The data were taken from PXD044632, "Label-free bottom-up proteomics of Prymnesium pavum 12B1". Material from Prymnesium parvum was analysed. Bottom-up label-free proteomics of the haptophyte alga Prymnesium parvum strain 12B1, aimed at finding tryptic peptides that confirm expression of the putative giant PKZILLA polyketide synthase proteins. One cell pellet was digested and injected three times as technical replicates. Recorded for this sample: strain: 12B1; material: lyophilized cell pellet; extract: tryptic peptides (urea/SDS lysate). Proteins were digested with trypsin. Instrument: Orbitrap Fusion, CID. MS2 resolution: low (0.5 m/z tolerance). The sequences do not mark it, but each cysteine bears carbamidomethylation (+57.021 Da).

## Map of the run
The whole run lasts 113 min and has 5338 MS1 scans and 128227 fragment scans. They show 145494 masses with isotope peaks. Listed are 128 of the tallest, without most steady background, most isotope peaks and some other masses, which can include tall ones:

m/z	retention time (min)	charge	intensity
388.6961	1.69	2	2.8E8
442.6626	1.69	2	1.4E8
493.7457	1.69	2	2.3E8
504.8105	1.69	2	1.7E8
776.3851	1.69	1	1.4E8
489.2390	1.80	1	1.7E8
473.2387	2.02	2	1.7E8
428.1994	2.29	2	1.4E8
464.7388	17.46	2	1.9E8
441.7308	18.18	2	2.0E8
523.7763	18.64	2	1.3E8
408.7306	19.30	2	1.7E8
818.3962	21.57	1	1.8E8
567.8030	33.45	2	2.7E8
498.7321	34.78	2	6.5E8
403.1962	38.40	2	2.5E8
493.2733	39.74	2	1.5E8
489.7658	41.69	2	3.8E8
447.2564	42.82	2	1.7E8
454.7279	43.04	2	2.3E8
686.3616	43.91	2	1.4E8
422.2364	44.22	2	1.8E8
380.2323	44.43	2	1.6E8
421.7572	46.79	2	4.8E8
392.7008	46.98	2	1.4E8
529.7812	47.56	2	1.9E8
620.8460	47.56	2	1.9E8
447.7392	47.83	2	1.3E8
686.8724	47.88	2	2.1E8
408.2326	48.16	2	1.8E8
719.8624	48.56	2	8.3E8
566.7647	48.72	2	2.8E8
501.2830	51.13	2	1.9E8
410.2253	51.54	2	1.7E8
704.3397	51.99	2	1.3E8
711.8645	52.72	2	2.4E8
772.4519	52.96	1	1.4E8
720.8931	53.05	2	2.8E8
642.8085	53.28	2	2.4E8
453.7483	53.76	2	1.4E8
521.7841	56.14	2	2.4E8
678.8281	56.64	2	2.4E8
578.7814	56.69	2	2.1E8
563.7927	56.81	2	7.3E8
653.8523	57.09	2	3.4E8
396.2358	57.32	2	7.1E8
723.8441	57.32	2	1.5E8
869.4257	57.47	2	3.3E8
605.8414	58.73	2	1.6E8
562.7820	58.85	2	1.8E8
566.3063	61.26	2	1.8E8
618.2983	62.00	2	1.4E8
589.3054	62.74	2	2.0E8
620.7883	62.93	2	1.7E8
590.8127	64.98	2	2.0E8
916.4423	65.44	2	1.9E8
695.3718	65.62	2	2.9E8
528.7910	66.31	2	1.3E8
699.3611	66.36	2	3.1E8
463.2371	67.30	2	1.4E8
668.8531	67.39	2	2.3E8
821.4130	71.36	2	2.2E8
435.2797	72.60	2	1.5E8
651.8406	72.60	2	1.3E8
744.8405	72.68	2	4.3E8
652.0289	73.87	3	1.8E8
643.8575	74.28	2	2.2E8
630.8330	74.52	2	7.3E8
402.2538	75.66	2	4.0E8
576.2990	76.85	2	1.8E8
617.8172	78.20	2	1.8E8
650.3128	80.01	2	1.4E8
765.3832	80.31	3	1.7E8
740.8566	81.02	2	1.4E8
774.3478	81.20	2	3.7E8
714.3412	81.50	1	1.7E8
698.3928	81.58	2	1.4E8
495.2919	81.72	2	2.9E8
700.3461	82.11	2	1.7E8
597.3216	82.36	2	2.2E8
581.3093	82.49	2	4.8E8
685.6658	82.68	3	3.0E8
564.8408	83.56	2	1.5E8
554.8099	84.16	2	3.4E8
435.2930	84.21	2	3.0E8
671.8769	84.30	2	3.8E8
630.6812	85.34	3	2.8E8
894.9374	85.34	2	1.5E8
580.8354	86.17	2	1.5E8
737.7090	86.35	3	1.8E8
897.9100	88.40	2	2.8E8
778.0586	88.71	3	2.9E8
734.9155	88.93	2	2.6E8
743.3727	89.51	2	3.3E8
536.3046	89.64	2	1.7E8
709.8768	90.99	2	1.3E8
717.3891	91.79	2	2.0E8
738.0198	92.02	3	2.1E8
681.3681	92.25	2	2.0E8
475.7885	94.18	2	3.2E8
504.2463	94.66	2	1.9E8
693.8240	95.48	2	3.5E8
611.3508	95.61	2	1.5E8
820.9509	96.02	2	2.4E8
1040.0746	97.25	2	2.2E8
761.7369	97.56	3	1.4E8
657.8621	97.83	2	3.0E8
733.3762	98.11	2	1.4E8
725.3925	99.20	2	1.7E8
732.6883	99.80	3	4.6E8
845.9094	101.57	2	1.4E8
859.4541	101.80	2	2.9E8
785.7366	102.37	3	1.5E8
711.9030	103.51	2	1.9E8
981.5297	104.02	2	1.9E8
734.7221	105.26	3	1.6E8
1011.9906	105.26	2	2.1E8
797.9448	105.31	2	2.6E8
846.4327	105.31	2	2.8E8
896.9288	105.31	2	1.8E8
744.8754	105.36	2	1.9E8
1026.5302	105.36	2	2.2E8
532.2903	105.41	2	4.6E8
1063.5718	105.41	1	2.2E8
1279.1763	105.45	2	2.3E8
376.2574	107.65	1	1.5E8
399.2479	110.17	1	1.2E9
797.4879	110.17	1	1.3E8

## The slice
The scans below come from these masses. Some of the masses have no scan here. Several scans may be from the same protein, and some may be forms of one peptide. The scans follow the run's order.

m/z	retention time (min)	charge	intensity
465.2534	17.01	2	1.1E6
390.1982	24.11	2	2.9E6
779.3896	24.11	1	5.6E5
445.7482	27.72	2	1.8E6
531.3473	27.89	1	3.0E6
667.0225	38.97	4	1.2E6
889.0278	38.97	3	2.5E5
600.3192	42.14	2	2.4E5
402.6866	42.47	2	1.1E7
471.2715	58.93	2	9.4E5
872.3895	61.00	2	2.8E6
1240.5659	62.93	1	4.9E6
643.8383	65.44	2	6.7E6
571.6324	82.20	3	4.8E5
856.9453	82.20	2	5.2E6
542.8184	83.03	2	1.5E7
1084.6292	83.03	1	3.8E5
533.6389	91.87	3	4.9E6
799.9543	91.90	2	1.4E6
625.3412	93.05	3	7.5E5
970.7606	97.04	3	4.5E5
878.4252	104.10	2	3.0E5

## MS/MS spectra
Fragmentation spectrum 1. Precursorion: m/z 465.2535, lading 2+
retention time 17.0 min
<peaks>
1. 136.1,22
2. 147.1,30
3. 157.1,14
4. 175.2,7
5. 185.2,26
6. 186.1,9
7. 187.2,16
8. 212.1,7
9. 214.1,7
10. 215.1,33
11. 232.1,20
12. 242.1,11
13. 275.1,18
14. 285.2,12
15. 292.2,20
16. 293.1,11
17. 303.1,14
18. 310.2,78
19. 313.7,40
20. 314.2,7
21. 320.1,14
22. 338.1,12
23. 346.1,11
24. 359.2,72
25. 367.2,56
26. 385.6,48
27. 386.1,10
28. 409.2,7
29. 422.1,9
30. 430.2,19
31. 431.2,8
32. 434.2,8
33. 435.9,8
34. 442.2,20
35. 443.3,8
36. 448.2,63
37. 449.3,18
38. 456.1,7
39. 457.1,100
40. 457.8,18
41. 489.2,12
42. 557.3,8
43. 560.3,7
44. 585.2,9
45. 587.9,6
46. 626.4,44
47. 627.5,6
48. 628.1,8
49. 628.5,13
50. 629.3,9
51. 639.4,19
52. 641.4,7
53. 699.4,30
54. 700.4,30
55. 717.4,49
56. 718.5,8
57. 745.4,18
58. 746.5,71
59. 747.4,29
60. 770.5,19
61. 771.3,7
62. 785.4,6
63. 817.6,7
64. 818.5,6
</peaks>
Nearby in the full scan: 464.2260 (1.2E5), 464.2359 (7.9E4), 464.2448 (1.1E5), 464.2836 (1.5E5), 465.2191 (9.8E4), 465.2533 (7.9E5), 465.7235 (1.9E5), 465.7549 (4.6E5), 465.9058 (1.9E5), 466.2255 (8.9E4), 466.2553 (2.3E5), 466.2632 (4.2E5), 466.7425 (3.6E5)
Identified fragments: 157.1 is a2+ or y1-H2O+, 175.2 is y1+, 185.2 is b2+, 214.1 is y2-H2O+, 232.1 is y2+, 285.2 is y3-H2O+, 303.1 is y3+, 314.2 is b3+, 457.1 is parent-NH3++, 745.4 is y7+
Proposed sequence: LAEEALAGR
Confidence in the match: medium, 80%

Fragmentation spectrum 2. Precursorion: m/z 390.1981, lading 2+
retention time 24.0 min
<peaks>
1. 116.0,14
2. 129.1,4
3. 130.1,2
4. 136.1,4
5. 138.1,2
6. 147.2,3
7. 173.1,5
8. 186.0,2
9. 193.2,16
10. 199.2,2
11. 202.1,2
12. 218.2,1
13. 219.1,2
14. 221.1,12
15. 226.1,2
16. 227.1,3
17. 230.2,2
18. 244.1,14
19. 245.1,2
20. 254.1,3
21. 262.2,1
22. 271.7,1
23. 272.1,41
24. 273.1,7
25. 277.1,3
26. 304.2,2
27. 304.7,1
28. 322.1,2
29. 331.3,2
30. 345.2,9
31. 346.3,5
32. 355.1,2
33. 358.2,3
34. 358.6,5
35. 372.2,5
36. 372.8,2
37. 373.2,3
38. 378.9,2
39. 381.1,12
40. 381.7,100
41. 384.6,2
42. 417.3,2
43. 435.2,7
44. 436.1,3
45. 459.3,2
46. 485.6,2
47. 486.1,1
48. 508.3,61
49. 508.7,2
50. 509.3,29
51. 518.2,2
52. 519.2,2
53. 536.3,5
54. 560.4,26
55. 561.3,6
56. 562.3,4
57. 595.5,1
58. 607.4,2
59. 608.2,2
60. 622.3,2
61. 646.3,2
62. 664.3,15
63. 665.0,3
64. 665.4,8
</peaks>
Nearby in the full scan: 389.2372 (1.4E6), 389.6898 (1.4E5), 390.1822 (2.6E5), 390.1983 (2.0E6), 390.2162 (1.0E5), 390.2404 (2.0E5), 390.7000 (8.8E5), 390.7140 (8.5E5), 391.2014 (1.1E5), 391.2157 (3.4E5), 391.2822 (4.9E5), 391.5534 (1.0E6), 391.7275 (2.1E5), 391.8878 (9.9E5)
Identified fragments: 116.0 is y1+, 136.1 is Imm-Y, 173.1 is b2+, 227.1 is y2-NH3+, 244.1 is y2+ or a3+, 254.1 is b3-H2O+, 272.1 is b3+, 345.2 is y3+, 381.1 is parent-H2O++, 435.2 is b4+, 436.1 is b4+ isotope, 508.3 is y4+, 518.2 is b5-H2O+, 536.3 is b5+, 664.3 is y6+ or b6+
Proposed sequence: DGVYTKP
Confidence in the match: high, 99%

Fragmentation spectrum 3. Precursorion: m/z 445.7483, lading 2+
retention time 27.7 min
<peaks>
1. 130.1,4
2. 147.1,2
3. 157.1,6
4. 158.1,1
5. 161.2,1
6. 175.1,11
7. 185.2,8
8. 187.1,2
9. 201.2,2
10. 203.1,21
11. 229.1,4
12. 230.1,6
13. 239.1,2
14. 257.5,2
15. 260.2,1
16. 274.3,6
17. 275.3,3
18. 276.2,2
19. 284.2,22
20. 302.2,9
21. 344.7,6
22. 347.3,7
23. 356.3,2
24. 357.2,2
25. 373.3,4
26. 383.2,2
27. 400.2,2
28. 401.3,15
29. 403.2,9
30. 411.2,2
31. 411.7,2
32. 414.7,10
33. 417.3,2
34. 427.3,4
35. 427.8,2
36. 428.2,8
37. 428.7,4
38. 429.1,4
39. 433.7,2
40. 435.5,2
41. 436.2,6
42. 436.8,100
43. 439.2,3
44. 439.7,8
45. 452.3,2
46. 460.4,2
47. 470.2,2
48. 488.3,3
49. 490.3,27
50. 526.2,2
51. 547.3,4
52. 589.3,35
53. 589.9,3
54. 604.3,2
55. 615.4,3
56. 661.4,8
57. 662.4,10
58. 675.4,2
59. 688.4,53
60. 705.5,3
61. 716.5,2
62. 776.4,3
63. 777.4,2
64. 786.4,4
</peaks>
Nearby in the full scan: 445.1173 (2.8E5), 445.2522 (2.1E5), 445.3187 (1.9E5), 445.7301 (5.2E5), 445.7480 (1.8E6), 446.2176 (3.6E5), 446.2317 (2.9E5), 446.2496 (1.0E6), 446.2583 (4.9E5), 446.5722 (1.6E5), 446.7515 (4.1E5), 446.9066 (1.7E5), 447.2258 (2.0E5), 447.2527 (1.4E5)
Identified fragments: 157.1 is y1-H2O+, 175.1 is a2+ or y1+, 185.2 is b2-H2O+, 203.1 is b2+, 284.2 is b3-H2O+, 302.2 is b3+, 344.7 is y6++, 373.3 is a4+, 401.3 is b4+, 403.2 is y3+, 436.8 is parent-H2O++, 470.2 is b5-H2O+, 488.3 is b5+, 490.3 is y4+, 589.3 is y5+, 688.4 is y6+
Proposed sequence: TTVVSEVR
Confidence in the match: high, 99%

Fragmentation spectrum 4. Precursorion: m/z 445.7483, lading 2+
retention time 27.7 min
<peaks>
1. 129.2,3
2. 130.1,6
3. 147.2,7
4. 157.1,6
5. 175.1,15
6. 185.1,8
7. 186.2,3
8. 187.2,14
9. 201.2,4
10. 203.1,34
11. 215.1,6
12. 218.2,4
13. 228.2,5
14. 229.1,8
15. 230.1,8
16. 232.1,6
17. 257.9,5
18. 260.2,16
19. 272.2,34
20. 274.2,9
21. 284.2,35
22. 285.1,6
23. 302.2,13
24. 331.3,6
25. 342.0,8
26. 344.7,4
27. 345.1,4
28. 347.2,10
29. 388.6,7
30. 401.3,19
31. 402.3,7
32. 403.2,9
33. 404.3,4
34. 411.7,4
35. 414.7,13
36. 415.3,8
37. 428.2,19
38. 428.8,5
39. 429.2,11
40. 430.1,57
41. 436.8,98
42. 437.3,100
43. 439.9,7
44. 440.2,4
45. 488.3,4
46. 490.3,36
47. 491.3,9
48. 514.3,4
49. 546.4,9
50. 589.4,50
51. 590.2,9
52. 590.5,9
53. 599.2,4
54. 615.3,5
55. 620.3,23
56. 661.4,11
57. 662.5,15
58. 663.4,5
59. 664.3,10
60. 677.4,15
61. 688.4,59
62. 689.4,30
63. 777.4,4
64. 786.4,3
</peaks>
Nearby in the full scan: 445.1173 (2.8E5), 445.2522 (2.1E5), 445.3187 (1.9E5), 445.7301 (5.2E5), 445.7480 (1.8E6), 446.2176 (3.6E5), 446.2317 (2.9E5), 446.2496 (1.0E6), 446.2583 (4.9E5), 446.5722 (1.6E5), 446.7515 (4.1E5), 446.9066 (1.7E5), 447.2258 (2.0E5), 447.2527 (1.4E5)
Same precursor as scan 3 and at about the same time. The peaks in common include scan 3's b3+, b4+, b5+, y3+, y4+, y5+, y6+ and y6++.
Identified fragments: 157.1 is y1-H2O+, 175.1 is y1+ or a2+, 185.1 is b2-H2O+, 203.1 is b2+, 274.2 is y2+ or a3+, 284.2 is b3-H2O+, 302.2 is b3+, 344.7 is y6++, 401.3 is b4+, 402.3 is b4+ isotope, 403.2 is y3+, 404.3 is y3+ isotope, 436.8 is parent-H2O++, 488.3 is b5+, 490.3 is y4+, 491.3 is y4+ isotope, 589.4 is y5+, 590.2 is y5+ isotope, 599.2 is b6-H2O+, 688.4 is y6+, 689.4 is y6+ isotope
Proposed sequence: TTVVSEVR
Confidence in the match: high, 99%

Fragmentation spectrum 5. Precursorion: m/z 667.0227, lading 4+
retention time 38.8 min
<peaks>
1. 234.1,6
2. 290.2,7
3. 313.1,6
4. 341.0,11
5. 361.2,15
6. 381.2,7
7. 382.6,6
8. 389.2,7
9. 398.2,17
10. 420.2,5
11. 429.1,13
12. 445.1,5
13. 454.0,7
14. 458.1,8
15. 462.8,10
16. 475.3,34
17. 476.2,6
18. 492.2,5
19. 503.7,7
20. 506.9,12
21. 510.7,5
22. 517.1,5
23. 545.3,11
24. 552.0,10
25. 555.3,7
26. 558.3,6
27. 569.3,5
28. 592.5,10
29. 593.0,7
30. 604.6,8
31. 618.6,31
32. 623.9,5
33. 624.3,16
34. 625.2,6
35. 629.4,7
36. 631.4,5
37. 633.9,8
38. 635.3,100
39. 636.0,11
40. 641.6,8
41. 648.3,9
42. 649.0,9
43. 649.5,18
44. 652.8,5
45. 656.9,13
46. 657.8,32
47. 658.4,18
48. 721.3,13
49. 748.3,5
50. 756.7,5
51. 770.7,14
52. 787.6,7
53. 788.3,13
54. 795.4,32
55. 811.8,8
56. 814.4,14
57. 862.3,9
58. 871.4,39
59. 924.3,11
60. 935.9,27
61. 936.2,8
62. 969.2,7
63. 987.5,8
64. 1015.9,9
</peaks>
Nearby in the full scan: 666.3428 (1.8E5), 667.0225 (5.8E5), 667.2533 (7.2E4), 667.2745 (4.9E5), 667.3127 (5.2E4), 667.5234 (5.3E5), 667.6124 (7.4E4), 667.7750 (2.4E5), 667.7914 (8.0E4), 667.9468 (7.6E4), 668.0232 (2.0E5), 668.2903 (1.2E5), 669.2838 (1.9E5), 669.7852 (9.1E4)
Identified fragments: 290.2 is y2+, 361.2 is y3+, 398.2 is y6++, 462.8 is y7++ or b8-H2O++, 475.3 is y4+, 476.2 is y4+ isotope, 635.3 is y5+, 795.4 is y6+, 814.4 is b14++, 871.4 is b15++, 924.3 is y7+, 935.9 is b16++, 1015.9 is b17++
Proposed sequence: VDTTCEHVHQAYVSNECCNADR
Confidence in the match: high, 99%

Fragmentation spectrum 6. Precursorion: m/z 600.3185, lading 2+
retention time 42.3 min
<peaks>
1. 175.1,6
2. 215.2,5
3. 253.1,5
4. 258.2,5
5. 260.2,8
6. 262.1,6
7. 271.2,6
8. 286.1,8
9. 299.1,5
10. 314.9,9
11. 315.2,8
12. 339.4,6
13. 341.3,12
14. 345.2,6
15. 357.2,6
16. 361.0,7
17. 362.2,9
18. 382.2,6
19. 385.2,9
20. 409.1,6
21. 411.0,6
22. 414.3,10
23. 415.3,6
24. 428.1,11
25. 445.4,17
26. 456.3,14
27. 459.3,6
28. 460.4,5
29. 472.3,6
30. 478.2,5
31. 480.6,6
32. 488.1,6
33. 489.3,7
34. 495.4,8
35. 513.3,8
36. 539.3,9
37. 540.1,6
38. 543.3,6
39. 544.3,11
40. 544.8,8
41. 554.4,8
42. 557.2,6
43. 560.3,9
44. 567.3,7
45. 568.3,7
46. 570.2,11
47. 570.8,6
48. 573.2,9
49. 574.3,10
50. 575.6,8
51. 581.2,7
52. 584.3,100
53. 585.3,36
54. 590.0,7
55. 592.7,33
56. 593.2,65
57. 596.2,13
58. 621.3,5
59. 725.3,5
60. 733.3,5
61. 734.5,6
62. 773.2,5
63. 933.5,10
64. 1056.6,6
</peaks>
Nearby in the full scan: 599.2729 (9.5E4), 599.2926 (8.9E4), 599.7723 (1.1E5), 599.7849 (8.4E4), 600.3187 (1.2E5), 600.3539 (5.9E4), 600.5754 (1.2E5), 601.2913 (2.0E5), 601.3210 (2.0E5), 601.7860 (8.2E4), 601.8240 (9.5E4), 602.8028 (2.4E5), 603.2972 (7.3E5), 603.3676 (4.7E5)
Identified fragments: no ion series assigned
Proposed sequence: unidentified

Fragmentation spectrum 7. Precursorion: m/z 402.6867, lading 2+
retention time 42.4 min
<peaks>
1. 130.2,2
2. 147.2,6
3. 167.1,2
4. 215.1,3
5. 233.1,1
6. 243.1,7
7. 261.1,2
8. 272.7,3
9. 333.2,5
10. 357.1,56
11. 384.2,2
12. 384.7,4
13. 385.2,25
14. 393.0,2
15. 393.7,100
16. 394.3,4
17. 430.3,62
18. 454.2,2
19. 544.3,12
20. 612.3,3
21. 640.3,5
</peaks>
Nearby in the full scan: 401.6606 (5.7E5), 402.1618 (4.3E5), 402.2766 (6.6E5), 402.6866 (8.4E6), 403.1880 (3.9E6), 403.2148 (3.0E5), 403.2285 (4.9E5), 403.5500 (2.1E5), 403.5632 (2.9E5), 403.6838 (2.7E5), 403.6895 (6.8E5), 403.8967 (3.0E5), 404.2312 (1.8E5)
Identified fragments: no ion series assigned
Proposed sequence: not identified

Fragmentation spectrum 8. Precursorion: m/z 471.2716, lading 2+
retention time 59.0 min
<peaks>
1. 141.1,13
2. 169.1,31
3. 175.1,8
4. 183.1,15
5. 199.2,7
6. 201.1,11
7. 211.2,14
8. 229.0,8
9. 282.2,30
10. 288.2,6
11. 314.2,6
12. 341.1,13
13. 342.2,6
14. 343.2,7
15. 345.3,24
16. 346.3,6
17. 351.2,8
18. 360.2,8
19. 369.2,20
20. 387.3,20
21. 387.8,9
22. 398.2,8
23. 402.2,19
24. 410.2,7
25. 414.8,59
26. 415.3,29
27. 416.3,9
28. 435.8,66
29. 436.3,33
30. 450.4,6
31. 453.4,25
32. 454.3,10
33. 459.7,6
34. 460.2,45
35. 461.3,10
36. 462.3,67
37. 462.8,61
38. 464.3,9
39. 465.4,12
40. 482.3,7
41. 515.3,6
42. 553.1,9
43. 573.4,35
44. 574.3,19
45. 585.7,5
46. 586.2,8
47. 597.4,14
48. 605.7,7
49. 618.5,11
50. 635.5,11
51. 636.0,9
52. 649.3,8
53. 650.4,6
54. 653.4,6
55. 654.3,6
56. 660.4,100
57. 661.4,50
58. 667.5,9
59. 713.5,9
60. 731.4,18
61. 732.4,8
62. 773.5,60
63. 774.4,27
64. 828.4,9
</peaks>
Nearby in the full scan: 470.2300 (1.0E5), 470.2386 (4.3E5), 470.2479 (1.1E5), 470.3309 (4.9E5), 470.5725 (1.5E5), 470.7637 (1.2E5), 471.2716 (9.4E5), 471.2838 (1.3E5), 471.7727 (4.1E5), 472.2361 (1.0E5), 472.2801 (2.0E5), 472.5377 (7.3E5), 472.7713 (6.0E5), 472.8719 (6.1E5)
Identified fragments: 141.1 is a2+, 169.1 is b2+, 175.1 is y1+, 282.2 is b3+, 345.3 is y3+, 351.2 is b4-H2O+, 369.2 is b4+, 387.3 is y7++, 435.8 is y8++, 460.2 is y4+, 461.3 is y4+ isotope, 462.3 is parent-H2O++, 464.3 is b5-H2O+, 482.3 is b5+, 573.4 is y5+, 597.4 is b6+, 660.4 is y6+, 661.4 is y6+ isotope, 773.5 is y7+, 774.4 is y7+ isotope
Proposed sequence: APISLDVAR
Confidence in the match: high, 99%

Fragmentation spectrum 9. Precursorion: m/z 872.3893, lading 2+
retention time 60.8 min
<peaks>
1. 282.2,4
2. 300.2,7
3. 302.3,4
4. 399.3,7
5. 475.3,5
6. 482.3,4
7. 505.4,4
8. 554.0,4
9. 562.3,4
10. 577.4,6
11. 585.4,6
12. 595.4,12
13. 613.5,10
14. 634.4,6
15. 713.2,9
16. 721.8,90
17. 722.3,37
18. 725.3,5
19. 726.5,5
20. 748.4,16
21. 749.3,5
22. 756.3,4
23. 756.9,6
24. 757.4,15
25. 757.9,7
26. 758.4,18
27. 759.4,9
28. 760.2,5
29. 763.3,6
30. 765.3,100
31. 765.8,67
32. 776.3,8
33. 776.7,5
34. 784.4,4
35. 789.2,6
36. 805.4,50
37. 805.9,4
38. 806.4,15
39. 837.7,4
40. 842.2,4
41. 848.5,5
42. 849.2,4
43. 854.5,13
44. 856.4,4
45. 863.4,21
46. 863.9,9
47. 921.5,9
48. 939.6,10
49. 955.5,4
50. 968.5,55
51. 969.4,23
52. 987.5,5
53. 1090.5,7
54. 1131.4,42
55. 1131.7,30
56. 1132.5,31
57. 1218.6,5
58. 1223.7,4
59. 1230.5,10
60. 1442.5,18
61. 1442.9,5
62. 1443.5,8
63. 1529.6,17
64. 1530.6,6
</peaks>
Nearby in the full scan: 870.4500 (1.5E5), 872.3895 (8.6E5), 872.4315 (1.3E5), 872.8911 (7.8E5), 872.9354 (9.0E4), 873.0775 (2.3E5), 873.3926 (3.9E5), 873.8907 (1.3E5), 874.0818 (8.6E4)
Identified fragments: 302.3 is b3+, 399.3 is b4+, 505.4 is y4+, 585.4 is a6+, 595.4 is b6-H2O+, 613.5 is b6+, 634.4 is y5+, 721.8 is y12++, 748.4 is y6+, 749.3 is y6+ isotope, 758.4 is b7-H2O+, 759.4 is b7-H2O+ isotope, 765.3 is y13++, 776.3 is b7+, 805.4 is y7+, 863.4 is parent-H2O++, 921.5 is b8-H2O+, 939.6 is b8+, 968.5 is y8+, 969.4 is y8+ isotope, 1131.4 is y9+, 1230.5 is y10+, 1442.5 is y12+, 1529.6 is y13+, 1530.6 is y13+ isotope
Proposed sequence: TISPDVYYGNEDSQR
Confidence in the match: high, 99%

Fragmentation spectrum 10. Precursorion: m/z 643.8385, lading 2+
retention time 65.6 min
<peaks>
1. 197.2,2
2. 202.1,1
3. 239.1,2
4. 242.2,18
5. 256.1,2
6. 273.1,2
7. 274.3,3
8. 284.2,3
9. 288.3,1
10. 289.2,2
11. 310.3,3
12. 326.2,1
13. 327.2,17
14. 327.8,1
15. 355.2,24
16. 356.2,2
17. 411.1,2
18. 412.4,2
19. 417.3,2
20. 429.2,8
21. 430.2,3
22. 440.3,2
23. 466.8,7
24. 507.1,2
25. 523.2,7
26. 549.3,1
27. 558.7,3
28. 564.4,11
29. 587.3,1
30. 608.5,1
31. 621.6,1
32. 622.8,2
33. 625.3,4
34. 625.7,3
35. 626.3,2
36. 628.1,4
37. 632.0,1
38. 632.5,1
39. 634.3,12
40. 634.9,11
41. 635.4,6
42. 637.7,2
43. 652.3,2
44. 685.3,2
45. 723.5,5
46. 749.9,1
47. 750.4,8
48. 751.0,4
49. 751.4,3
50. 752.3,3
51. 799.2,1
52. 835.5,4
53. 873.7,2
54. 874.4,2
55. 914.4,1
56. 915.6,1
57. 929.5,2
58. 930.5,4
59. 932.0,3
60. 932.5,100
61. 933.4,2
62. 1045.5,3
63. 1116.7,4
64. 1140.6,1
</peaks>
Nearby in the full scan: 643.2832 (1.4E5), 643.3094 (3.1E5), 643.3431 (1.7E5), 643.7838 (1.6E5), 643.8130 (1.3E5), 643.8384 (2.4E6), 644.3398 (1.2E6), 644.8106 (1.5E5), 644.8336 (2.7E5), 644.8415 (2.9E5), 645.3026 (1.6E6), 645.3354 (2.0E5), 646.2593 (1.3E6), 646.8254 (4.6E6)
Identified fragments: 242.2 is b3+, 327.2 is a4+, 355.2 is b4+, 356.2 is b4+ isotope, 466.8 is y9++, 507.1 is y4+, 523.2 is y10++, 564.4 is y5+, 634.3 is b7-H2O+, 634.9 is parent-H2O++, 723.5 is b8+, 835.5 is y8+, 932.5 is y9+, 933.4 is y9+ isotope, 1045.5 is y10+, 1116.7 is y11+
Proposed sequence: VAALPSLAGCEAK
Confidence in the match: high, 99%

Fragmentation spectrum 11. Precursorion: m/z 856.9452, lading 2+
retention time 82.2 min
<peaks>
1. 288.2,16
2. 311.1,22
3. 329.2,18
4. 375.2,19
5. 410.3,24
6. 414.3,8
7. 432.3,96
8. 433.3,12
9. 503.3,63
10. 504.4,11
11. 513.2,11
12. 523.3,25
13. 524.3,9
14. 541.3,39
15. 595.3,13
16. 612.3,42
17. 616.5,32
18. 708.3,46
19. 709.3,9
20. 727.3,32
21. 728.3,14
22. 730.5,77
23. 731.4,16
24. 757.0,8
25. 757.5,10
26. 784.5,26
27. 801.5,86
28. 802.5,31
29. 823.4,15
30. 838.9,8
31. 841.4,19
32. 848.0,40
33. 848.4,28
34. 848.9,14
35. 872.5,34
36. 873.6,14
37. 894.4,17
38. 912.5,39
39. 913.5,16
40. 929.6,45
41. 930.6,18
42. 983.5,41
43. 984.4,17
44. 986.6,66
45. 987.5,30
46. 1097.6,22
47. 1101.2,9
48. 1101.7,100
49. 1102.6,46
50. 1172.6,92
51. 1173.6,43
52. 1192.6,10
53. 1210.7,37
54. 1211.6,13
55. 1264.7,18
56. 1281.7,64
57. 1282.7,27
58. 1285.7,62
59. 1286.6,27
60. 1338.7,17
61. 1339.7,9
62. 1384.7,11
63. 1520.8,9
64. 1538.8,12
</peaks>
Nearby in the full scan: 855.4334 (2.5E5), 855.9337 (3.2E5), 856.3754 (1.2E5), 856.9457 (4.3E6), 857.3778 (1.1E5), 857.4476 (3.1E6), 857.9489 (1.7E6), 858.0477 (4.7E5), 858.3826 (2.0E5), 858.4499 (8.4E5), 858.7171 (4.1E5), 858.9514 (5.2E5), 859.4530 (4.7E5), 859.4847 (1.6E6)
Identified fragments: 288.2 is y2+, 311.1 is b3-H2O+, 329.2 is b3+, 375.2 is y3+, 410.3 is b4-H2O+, 414.3 is y4-H2O+, 432.3 is y4+, 433.3 is y4+ isotope, 503.3 is y5+, 504.4 is y5+ isotope, 513.2 is a5+, 523.3 is b5-H2O+, 541.3 is b5+, 595.3 is b6-NH3+, 612.3 is b6+, 616.5 is y6+, 727.3 is b7+, 728.3 is b7+ isotope, 730.5 is y7+, 731.4 is y7+ isotope, 757.0 is y16++, 784.5 is b8+, 801.5 is y8+, 802.5 is y8+ isotope, 823.4 is b9-H2O+, 841.4 is b9+, 848.0 is parent-H2O++, 872.5 is y9+, 873.6 is y9+ isotope, 894.4 is b10-H2O+, 912.5 is b10+, 913.5 is b10+ isotope, 929.6 is y10+, 930.6 is y10+ isotope, 983.5 is b11+, 984.4 is b11+ isotope, 986.6 is y11+, 987.5 is y11+ isotope, 1097.6 is b12+, 1101.7 is y12+, 1102.6 is y12+ isotope, 1172.6 is y13+, 1173.6 is y13+ isotope, 1192.6 is b13-H2O+, 1210.7 is b13+, 1211.6 is b13+ isotope, 1264.7 is b14-NH3+, 1281.7 is b14+, 1282.7 is b14+ isotope, 1285.7 is y14+, 1286.6 is y14+ isotope, 1338.7 is b15+, 1339.7 is b15+ isotope, 1384.7 is y15+, 1520.8 is b17-H2O+, 1538.8 is b17+
Proposed sequence: EAQVLADGGAANLAGSLR
Confidence in the match: high, 99%

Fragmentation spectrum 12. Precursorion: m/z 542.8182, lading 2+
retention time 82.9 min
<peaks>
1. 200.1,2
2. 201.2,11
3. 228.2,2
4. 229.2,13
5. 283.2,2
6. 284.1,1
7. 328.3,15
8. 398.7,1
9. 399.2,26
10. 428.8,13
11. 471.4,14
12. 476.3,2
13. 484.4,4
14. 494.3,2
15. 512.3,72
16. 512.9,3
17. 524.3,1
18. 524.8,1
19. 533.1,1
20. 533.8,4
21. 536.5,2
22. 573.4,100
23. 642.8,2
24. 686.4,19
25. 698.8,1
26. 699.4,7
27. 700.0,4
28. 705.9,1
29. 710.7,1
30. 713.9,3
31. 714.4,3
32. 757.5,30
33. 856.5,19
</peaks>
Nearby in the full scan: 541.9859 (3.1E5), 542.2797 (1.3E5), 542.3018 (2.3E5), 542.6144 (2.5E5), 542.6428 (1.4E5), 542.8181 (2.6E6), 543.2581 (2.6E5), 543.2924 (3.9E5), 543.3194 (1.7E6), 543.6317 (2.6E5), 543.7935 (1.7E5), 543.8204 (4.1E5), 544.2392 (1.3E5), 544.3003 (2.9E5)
Identified fragments: 201.2 is a2+, 229.2 is b2+, 328.3 is b3+, 399.2 is b4+, 428.8 is y8++, 476.3 is y4+, 484.4 is a5+, 494.3 is b5-H2O+, 512.3 is b5+, 533.8 is parent-H2O++, 573.4 is y5+, 686.4 is y6+, 757.5 is y7+, 856.5 is y8+
Proposed sequence: DIVAIPTSIR
Confidence in the match: high, 99%

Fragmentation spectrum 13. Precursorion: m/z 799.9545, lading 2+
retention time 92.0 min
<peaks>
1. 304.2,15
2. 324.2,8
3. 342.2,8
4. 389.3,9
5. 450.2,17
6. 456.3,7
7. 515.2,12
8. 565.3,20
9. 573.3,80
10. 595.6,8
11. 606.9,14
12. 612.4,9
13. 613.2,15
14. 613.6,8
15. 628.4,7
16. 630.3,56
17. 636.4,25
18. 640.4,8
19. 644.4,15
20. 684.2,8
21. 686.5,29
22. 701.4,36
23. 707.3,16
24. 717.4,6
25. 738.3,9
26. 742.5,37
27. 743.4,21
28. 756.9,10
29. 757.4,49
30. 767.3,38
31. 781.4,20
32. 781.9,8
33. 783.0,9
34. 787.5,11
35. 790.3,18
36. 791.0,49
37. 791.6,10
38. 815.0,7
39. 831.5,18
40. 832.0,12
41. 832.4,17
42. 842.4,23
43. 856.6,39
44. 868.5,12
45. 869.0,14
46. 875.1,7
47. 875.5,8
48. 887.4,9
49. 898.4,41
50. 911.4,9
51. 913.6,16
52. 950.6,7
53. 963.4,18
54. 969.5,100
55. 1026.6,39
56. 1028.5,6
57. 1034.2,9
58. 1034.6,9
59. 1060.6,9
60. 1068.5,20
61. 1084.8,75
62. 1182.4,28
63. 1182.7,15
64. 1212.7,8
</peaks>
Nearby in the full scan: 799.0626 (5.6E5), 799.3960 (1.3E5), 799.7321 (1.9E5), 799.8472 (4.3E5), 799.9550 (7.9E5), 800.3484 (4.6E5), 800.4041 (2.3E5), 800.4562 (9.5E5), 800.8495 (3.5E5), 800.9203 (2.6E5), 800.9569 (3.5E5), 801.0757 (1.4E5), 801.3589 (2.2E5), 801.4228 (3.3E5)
Against scan 12, this peptide measures about 514.27 Da heavier. Shared peaks include scan 12's y5+, y6+, y7+ and y8+. Moved by the same mass: that scan's b3+ to 842.4 (b8+ here), b4+ to 913.6 (b9+ here), b5+ to 1026.6 (b10+ here).
Identified fragments: 515.2 is b5+, 573.3 is y5+, 606.9 is y11++, 612.4 is b6-H2O+, 613.2 is b6-NH3+ or b12++, 630.3 is b6+, 686.5 is y6+, 742.5 is y14++, 757.4 is y7+, 791.0 is parent-H2O++, 842.4 is b8+, 856.6 is y8+, 913.6 is b9+, 969.5 is y9+, 1026.6 is b10+, 1084.8 is y10+, 1212.7 is y11+
Proposed sequence: DGTLKDIVAIPTSIR
Confidence in the match: high, 99%

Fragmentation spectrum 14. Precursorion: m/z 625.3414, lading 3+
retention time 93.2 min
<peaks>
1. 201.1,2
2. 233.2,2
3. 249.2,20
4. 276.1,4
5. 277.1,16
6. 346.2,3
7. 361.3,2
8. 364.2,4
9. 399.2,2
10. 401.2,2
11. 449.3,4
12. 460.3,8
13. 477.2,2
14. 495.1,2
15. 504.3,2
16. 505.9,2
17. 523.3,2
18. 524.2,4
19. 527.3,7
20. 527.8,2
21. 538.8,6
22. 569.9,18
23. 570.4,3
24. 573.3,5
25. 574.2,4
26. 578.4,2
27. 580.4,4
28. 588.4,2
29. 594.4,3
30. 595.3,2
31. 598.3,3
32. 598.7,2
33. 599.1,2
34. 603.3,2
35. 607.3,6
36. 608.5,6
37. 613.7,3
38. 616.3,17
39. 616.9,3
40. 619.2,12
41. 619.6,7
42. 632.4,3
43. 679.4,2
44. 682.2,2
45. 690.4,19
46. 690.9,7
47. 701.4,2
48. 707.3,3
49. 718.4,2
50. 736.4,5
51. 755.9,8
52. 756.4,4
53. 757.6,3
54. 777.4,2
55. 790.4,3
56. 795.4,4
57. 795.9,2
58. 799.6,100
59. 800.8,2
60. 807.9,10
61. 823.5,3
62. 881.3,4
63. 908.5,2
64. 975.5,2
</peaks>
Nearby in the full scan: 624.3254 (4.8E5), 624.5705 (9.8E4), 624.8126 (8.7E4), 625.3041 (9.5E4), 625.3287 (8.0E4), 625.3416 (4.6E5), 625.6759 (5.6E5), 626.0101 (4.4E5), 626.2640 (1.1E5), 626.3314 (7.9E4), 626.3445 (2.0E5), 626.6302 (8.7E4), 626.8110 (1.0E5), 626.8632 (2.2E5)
Identified fragments: 249.2 is a2+, 277.1 is b2+, 346.2 is b3-H2O+, 361.3 is y3+, 364.2 is b3+, 495.1 is b4+, 569.9 is y10++, 573.3 is y5+, 619.2 is parent-H2O+++, 690.4 is y12++, 701.4 is y6+, 718.4 is b6-H2O+, 736.4 is b6+, 799.6 is y14++
Proposed sequence: LYSMQLPINLKPDSVR
Confidence in the match: high, 99%

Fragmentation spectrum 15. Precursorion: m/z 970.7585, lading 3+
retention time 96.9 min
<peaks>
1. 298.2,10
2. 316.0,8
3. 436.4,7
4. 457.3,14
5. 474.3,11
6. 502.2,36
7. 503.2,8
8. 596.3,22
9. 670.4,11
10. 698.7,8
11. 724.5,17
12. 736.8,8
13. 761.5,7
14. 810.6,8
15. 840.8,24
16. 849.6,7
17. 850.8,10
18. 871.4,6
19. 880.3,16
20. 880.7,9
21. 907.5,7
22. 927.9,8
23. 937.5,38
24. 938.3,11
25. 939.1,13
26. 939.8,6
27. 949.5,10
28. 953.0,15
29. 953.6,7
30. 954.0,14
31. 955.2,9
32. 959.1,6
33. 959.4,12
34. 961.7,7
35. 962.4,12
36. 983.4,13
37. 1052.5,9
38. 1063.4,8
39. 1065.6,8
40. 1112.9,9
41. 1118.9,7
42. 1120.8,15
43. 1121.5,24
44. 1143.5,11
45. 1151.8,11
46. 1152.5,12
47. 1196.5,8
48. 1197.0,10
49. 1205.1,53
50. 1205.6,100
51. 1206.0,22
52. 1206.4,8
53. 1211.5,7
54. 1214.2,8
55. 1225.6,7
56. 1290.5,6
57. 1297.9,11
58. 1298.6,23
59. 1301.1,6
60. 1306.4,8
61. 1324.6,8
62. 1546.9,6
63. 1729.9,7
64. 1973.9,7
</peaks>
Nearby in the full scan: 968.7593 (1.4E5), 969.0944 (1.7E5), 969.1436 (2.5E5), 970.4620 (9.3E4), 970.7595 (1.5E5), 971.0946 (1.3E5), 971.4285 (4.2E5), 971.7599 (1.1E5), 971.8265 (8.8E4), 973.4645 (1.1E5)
Identified fragments: 298.2 is b3-H2O+, 316.0 is b3+, 436.4 is y3+, 474.3 is a4+, 502.2 is b4+, 503.2 is b4+ isotope, 596.3 is y4+, 670.4 is b6+, 724.5 is y5+, 736.8 is y12++, 810.6 is a8+, 871.4 is y15-H2O++, 880.3 is y15++, 927.9 is y16-H2O++, 983.4 is y8+, 1063.4 is y19-H2O++, 1120.8 is y20++, 1143.5 is y9+, 1151.8 is b11+, 1205.1 is y22++, 1298.6 is y23++, 1973.9 is y17+
Proposed sequence: DTVWPAPAVTITADSQNCDGSQCFNR
Confidence in the match: fairly high, 90%

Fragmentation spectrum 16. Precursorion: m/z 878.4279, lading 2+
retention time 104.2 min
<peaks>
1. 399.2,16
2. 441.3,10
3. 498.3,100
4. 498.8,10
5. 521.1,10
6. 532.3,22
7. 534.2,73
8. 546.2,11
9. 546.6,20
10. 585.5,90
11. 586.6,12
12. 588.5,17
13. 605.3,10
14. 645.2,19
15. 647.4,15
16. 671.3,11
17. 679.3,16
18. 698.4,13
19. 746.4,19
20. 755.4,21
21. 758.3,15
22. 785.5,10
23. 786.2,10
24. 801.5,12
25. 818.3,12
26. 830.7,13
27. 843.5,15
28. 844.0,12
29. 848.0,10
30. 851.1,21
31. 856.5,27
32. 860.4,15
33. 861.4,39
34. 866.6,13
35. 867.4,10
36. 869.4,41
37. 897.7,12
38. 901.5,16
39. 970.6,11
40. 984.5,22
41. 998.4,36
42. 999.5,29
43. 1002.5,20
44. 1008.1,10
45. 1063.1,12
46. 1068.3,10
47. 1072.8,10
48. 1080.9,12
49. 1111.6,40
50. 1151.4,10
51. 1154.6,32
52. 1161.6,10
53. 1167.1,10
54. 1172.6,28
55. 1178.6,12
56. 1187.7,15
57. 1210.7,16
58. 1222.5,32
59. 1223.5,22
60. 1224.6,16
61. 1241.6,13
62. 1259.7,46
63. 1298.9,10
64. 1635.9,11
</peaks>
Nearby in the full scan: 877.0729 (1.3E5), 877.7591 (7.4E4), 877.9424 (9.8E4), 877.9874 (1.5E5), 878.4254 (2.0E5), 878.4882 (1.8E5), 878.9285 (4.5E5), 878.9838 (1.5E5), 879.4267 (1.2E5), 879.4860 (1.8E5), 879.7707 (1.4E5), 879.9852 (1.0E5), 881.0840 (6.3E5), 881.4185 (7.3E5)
Identified fragments: 399.2 is b4+, 532.3 is y4+, 546.2 is b5+, 645.2 is b6+, 647.4 is y5+, 679.3 is y11++, 746.4 is y6+, 758.3 is b7+, 861.4 is y7+, 869.4 is parent-H2O++, 998.4 is y8+, 1111.6 is y9+, 1210.7 is y10+
Proposed sequence: [Gln->pyro-Glu]-QSSLFVIHDVDDIER
Confidence in the match: high, 99%

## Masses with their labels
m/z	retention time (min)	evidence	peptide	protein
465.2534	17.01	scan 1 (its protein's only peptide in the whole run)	LAEEALAGR (uncertain)	Centrosomal protein of 162 kDa (A0AB34IJC8), if the peptide is right (rests on one peptide)
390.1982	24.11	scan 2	DGVYTKP	ribose-5-phosphate isomerase (A0AB34JFN7)
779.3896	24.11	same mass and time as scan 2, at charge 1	DGVYTKP	ribose-5-phosphate isomerase (A0AB34JFN7)
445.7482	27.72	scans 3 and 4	TTVVSEVR	Uncharacterized protein (A0AB34K8E6)
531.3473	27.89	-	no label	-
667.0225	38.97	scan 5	VDTTCEHVHQAYVSNECCNADR	Formamidase (A0AB34J484)
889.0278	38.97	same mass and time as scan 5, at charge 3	VDTTCEHVHQAYVSNECCNADR	Formamidase (A0AB34J484)
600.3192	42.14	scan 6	no label	-
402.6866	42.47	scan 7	no label	-
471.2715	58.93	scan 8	APISLDVAR	Uncharacterized protein (A0AB34K8E6)
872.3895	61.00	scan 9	TISPDVYYGNEDSQR	Formamidase (A0AB34J484)
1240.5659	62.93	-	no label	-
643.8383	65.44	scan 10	VAALPSLAGCEAK	ribose-5-phosphate isomerase (A0AB34JFN7)
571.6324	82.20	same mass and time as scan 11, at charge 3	EAQVLADGGAANLAGSLR	Formamidase (A0AB34J484)
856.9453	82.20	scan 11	EAQVLADGGAANLAGSLR	Formamidase (A0AB34J484)
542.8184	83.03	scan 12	DIVAIPTSIR	ribose-5-phosphate isomerase (A0AB34JFN7)
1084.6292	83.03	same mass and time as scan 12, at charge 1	DIVAIPTSIR	ribose-5-phosphate isomerase (A0AB34JFN7)
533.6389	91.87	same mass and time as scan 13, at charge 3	DGTLKDIVAIPTSIR	ribose-5-phosphate isomerase (A0AB34JFN7)
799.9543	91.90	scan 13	DGTLKDIVAIPTSIR	ribose-5-phosphate isomerase (A0AB34JFN7)
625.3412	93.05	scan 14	LYSMQLPINLKPDSVR	Uncharacterized protein (A0AB34K8E6)
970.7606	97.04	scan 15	DTVWPAPAVTITADSQNCDGSQCFNR	Formamidase (A0AB34J484)
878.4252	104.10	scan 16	[Gln->pyro-Glu]-QSSLFVIHDVDDIER	Transcriptional regulator (A0AB34JRF7)

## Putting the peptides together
- Scans 2, 10, 12 and 13: 4 peptides of ribose-5-phosphate isomerase (AB1Y20_023085, A0AB34JFN7). These scans cover residues 83-97, 190-202 and 272-278 of its 278 residues.
- Scans 3, 4, 8 and 14: 3 peptides of Uncharacterized protein (AB1Y20_001442, A0AB34K8E6). These scans cover residues 148-156, 344-359 and 376-383 of its 971 residues.
- Scans 5, 9, 11 and 15: 4 peptides of Formamidase (AB1Y20_003562, A0AB34J484). These scans cover residues 38-59, 82-107, 259-276 and 305-319 of its 516 residues.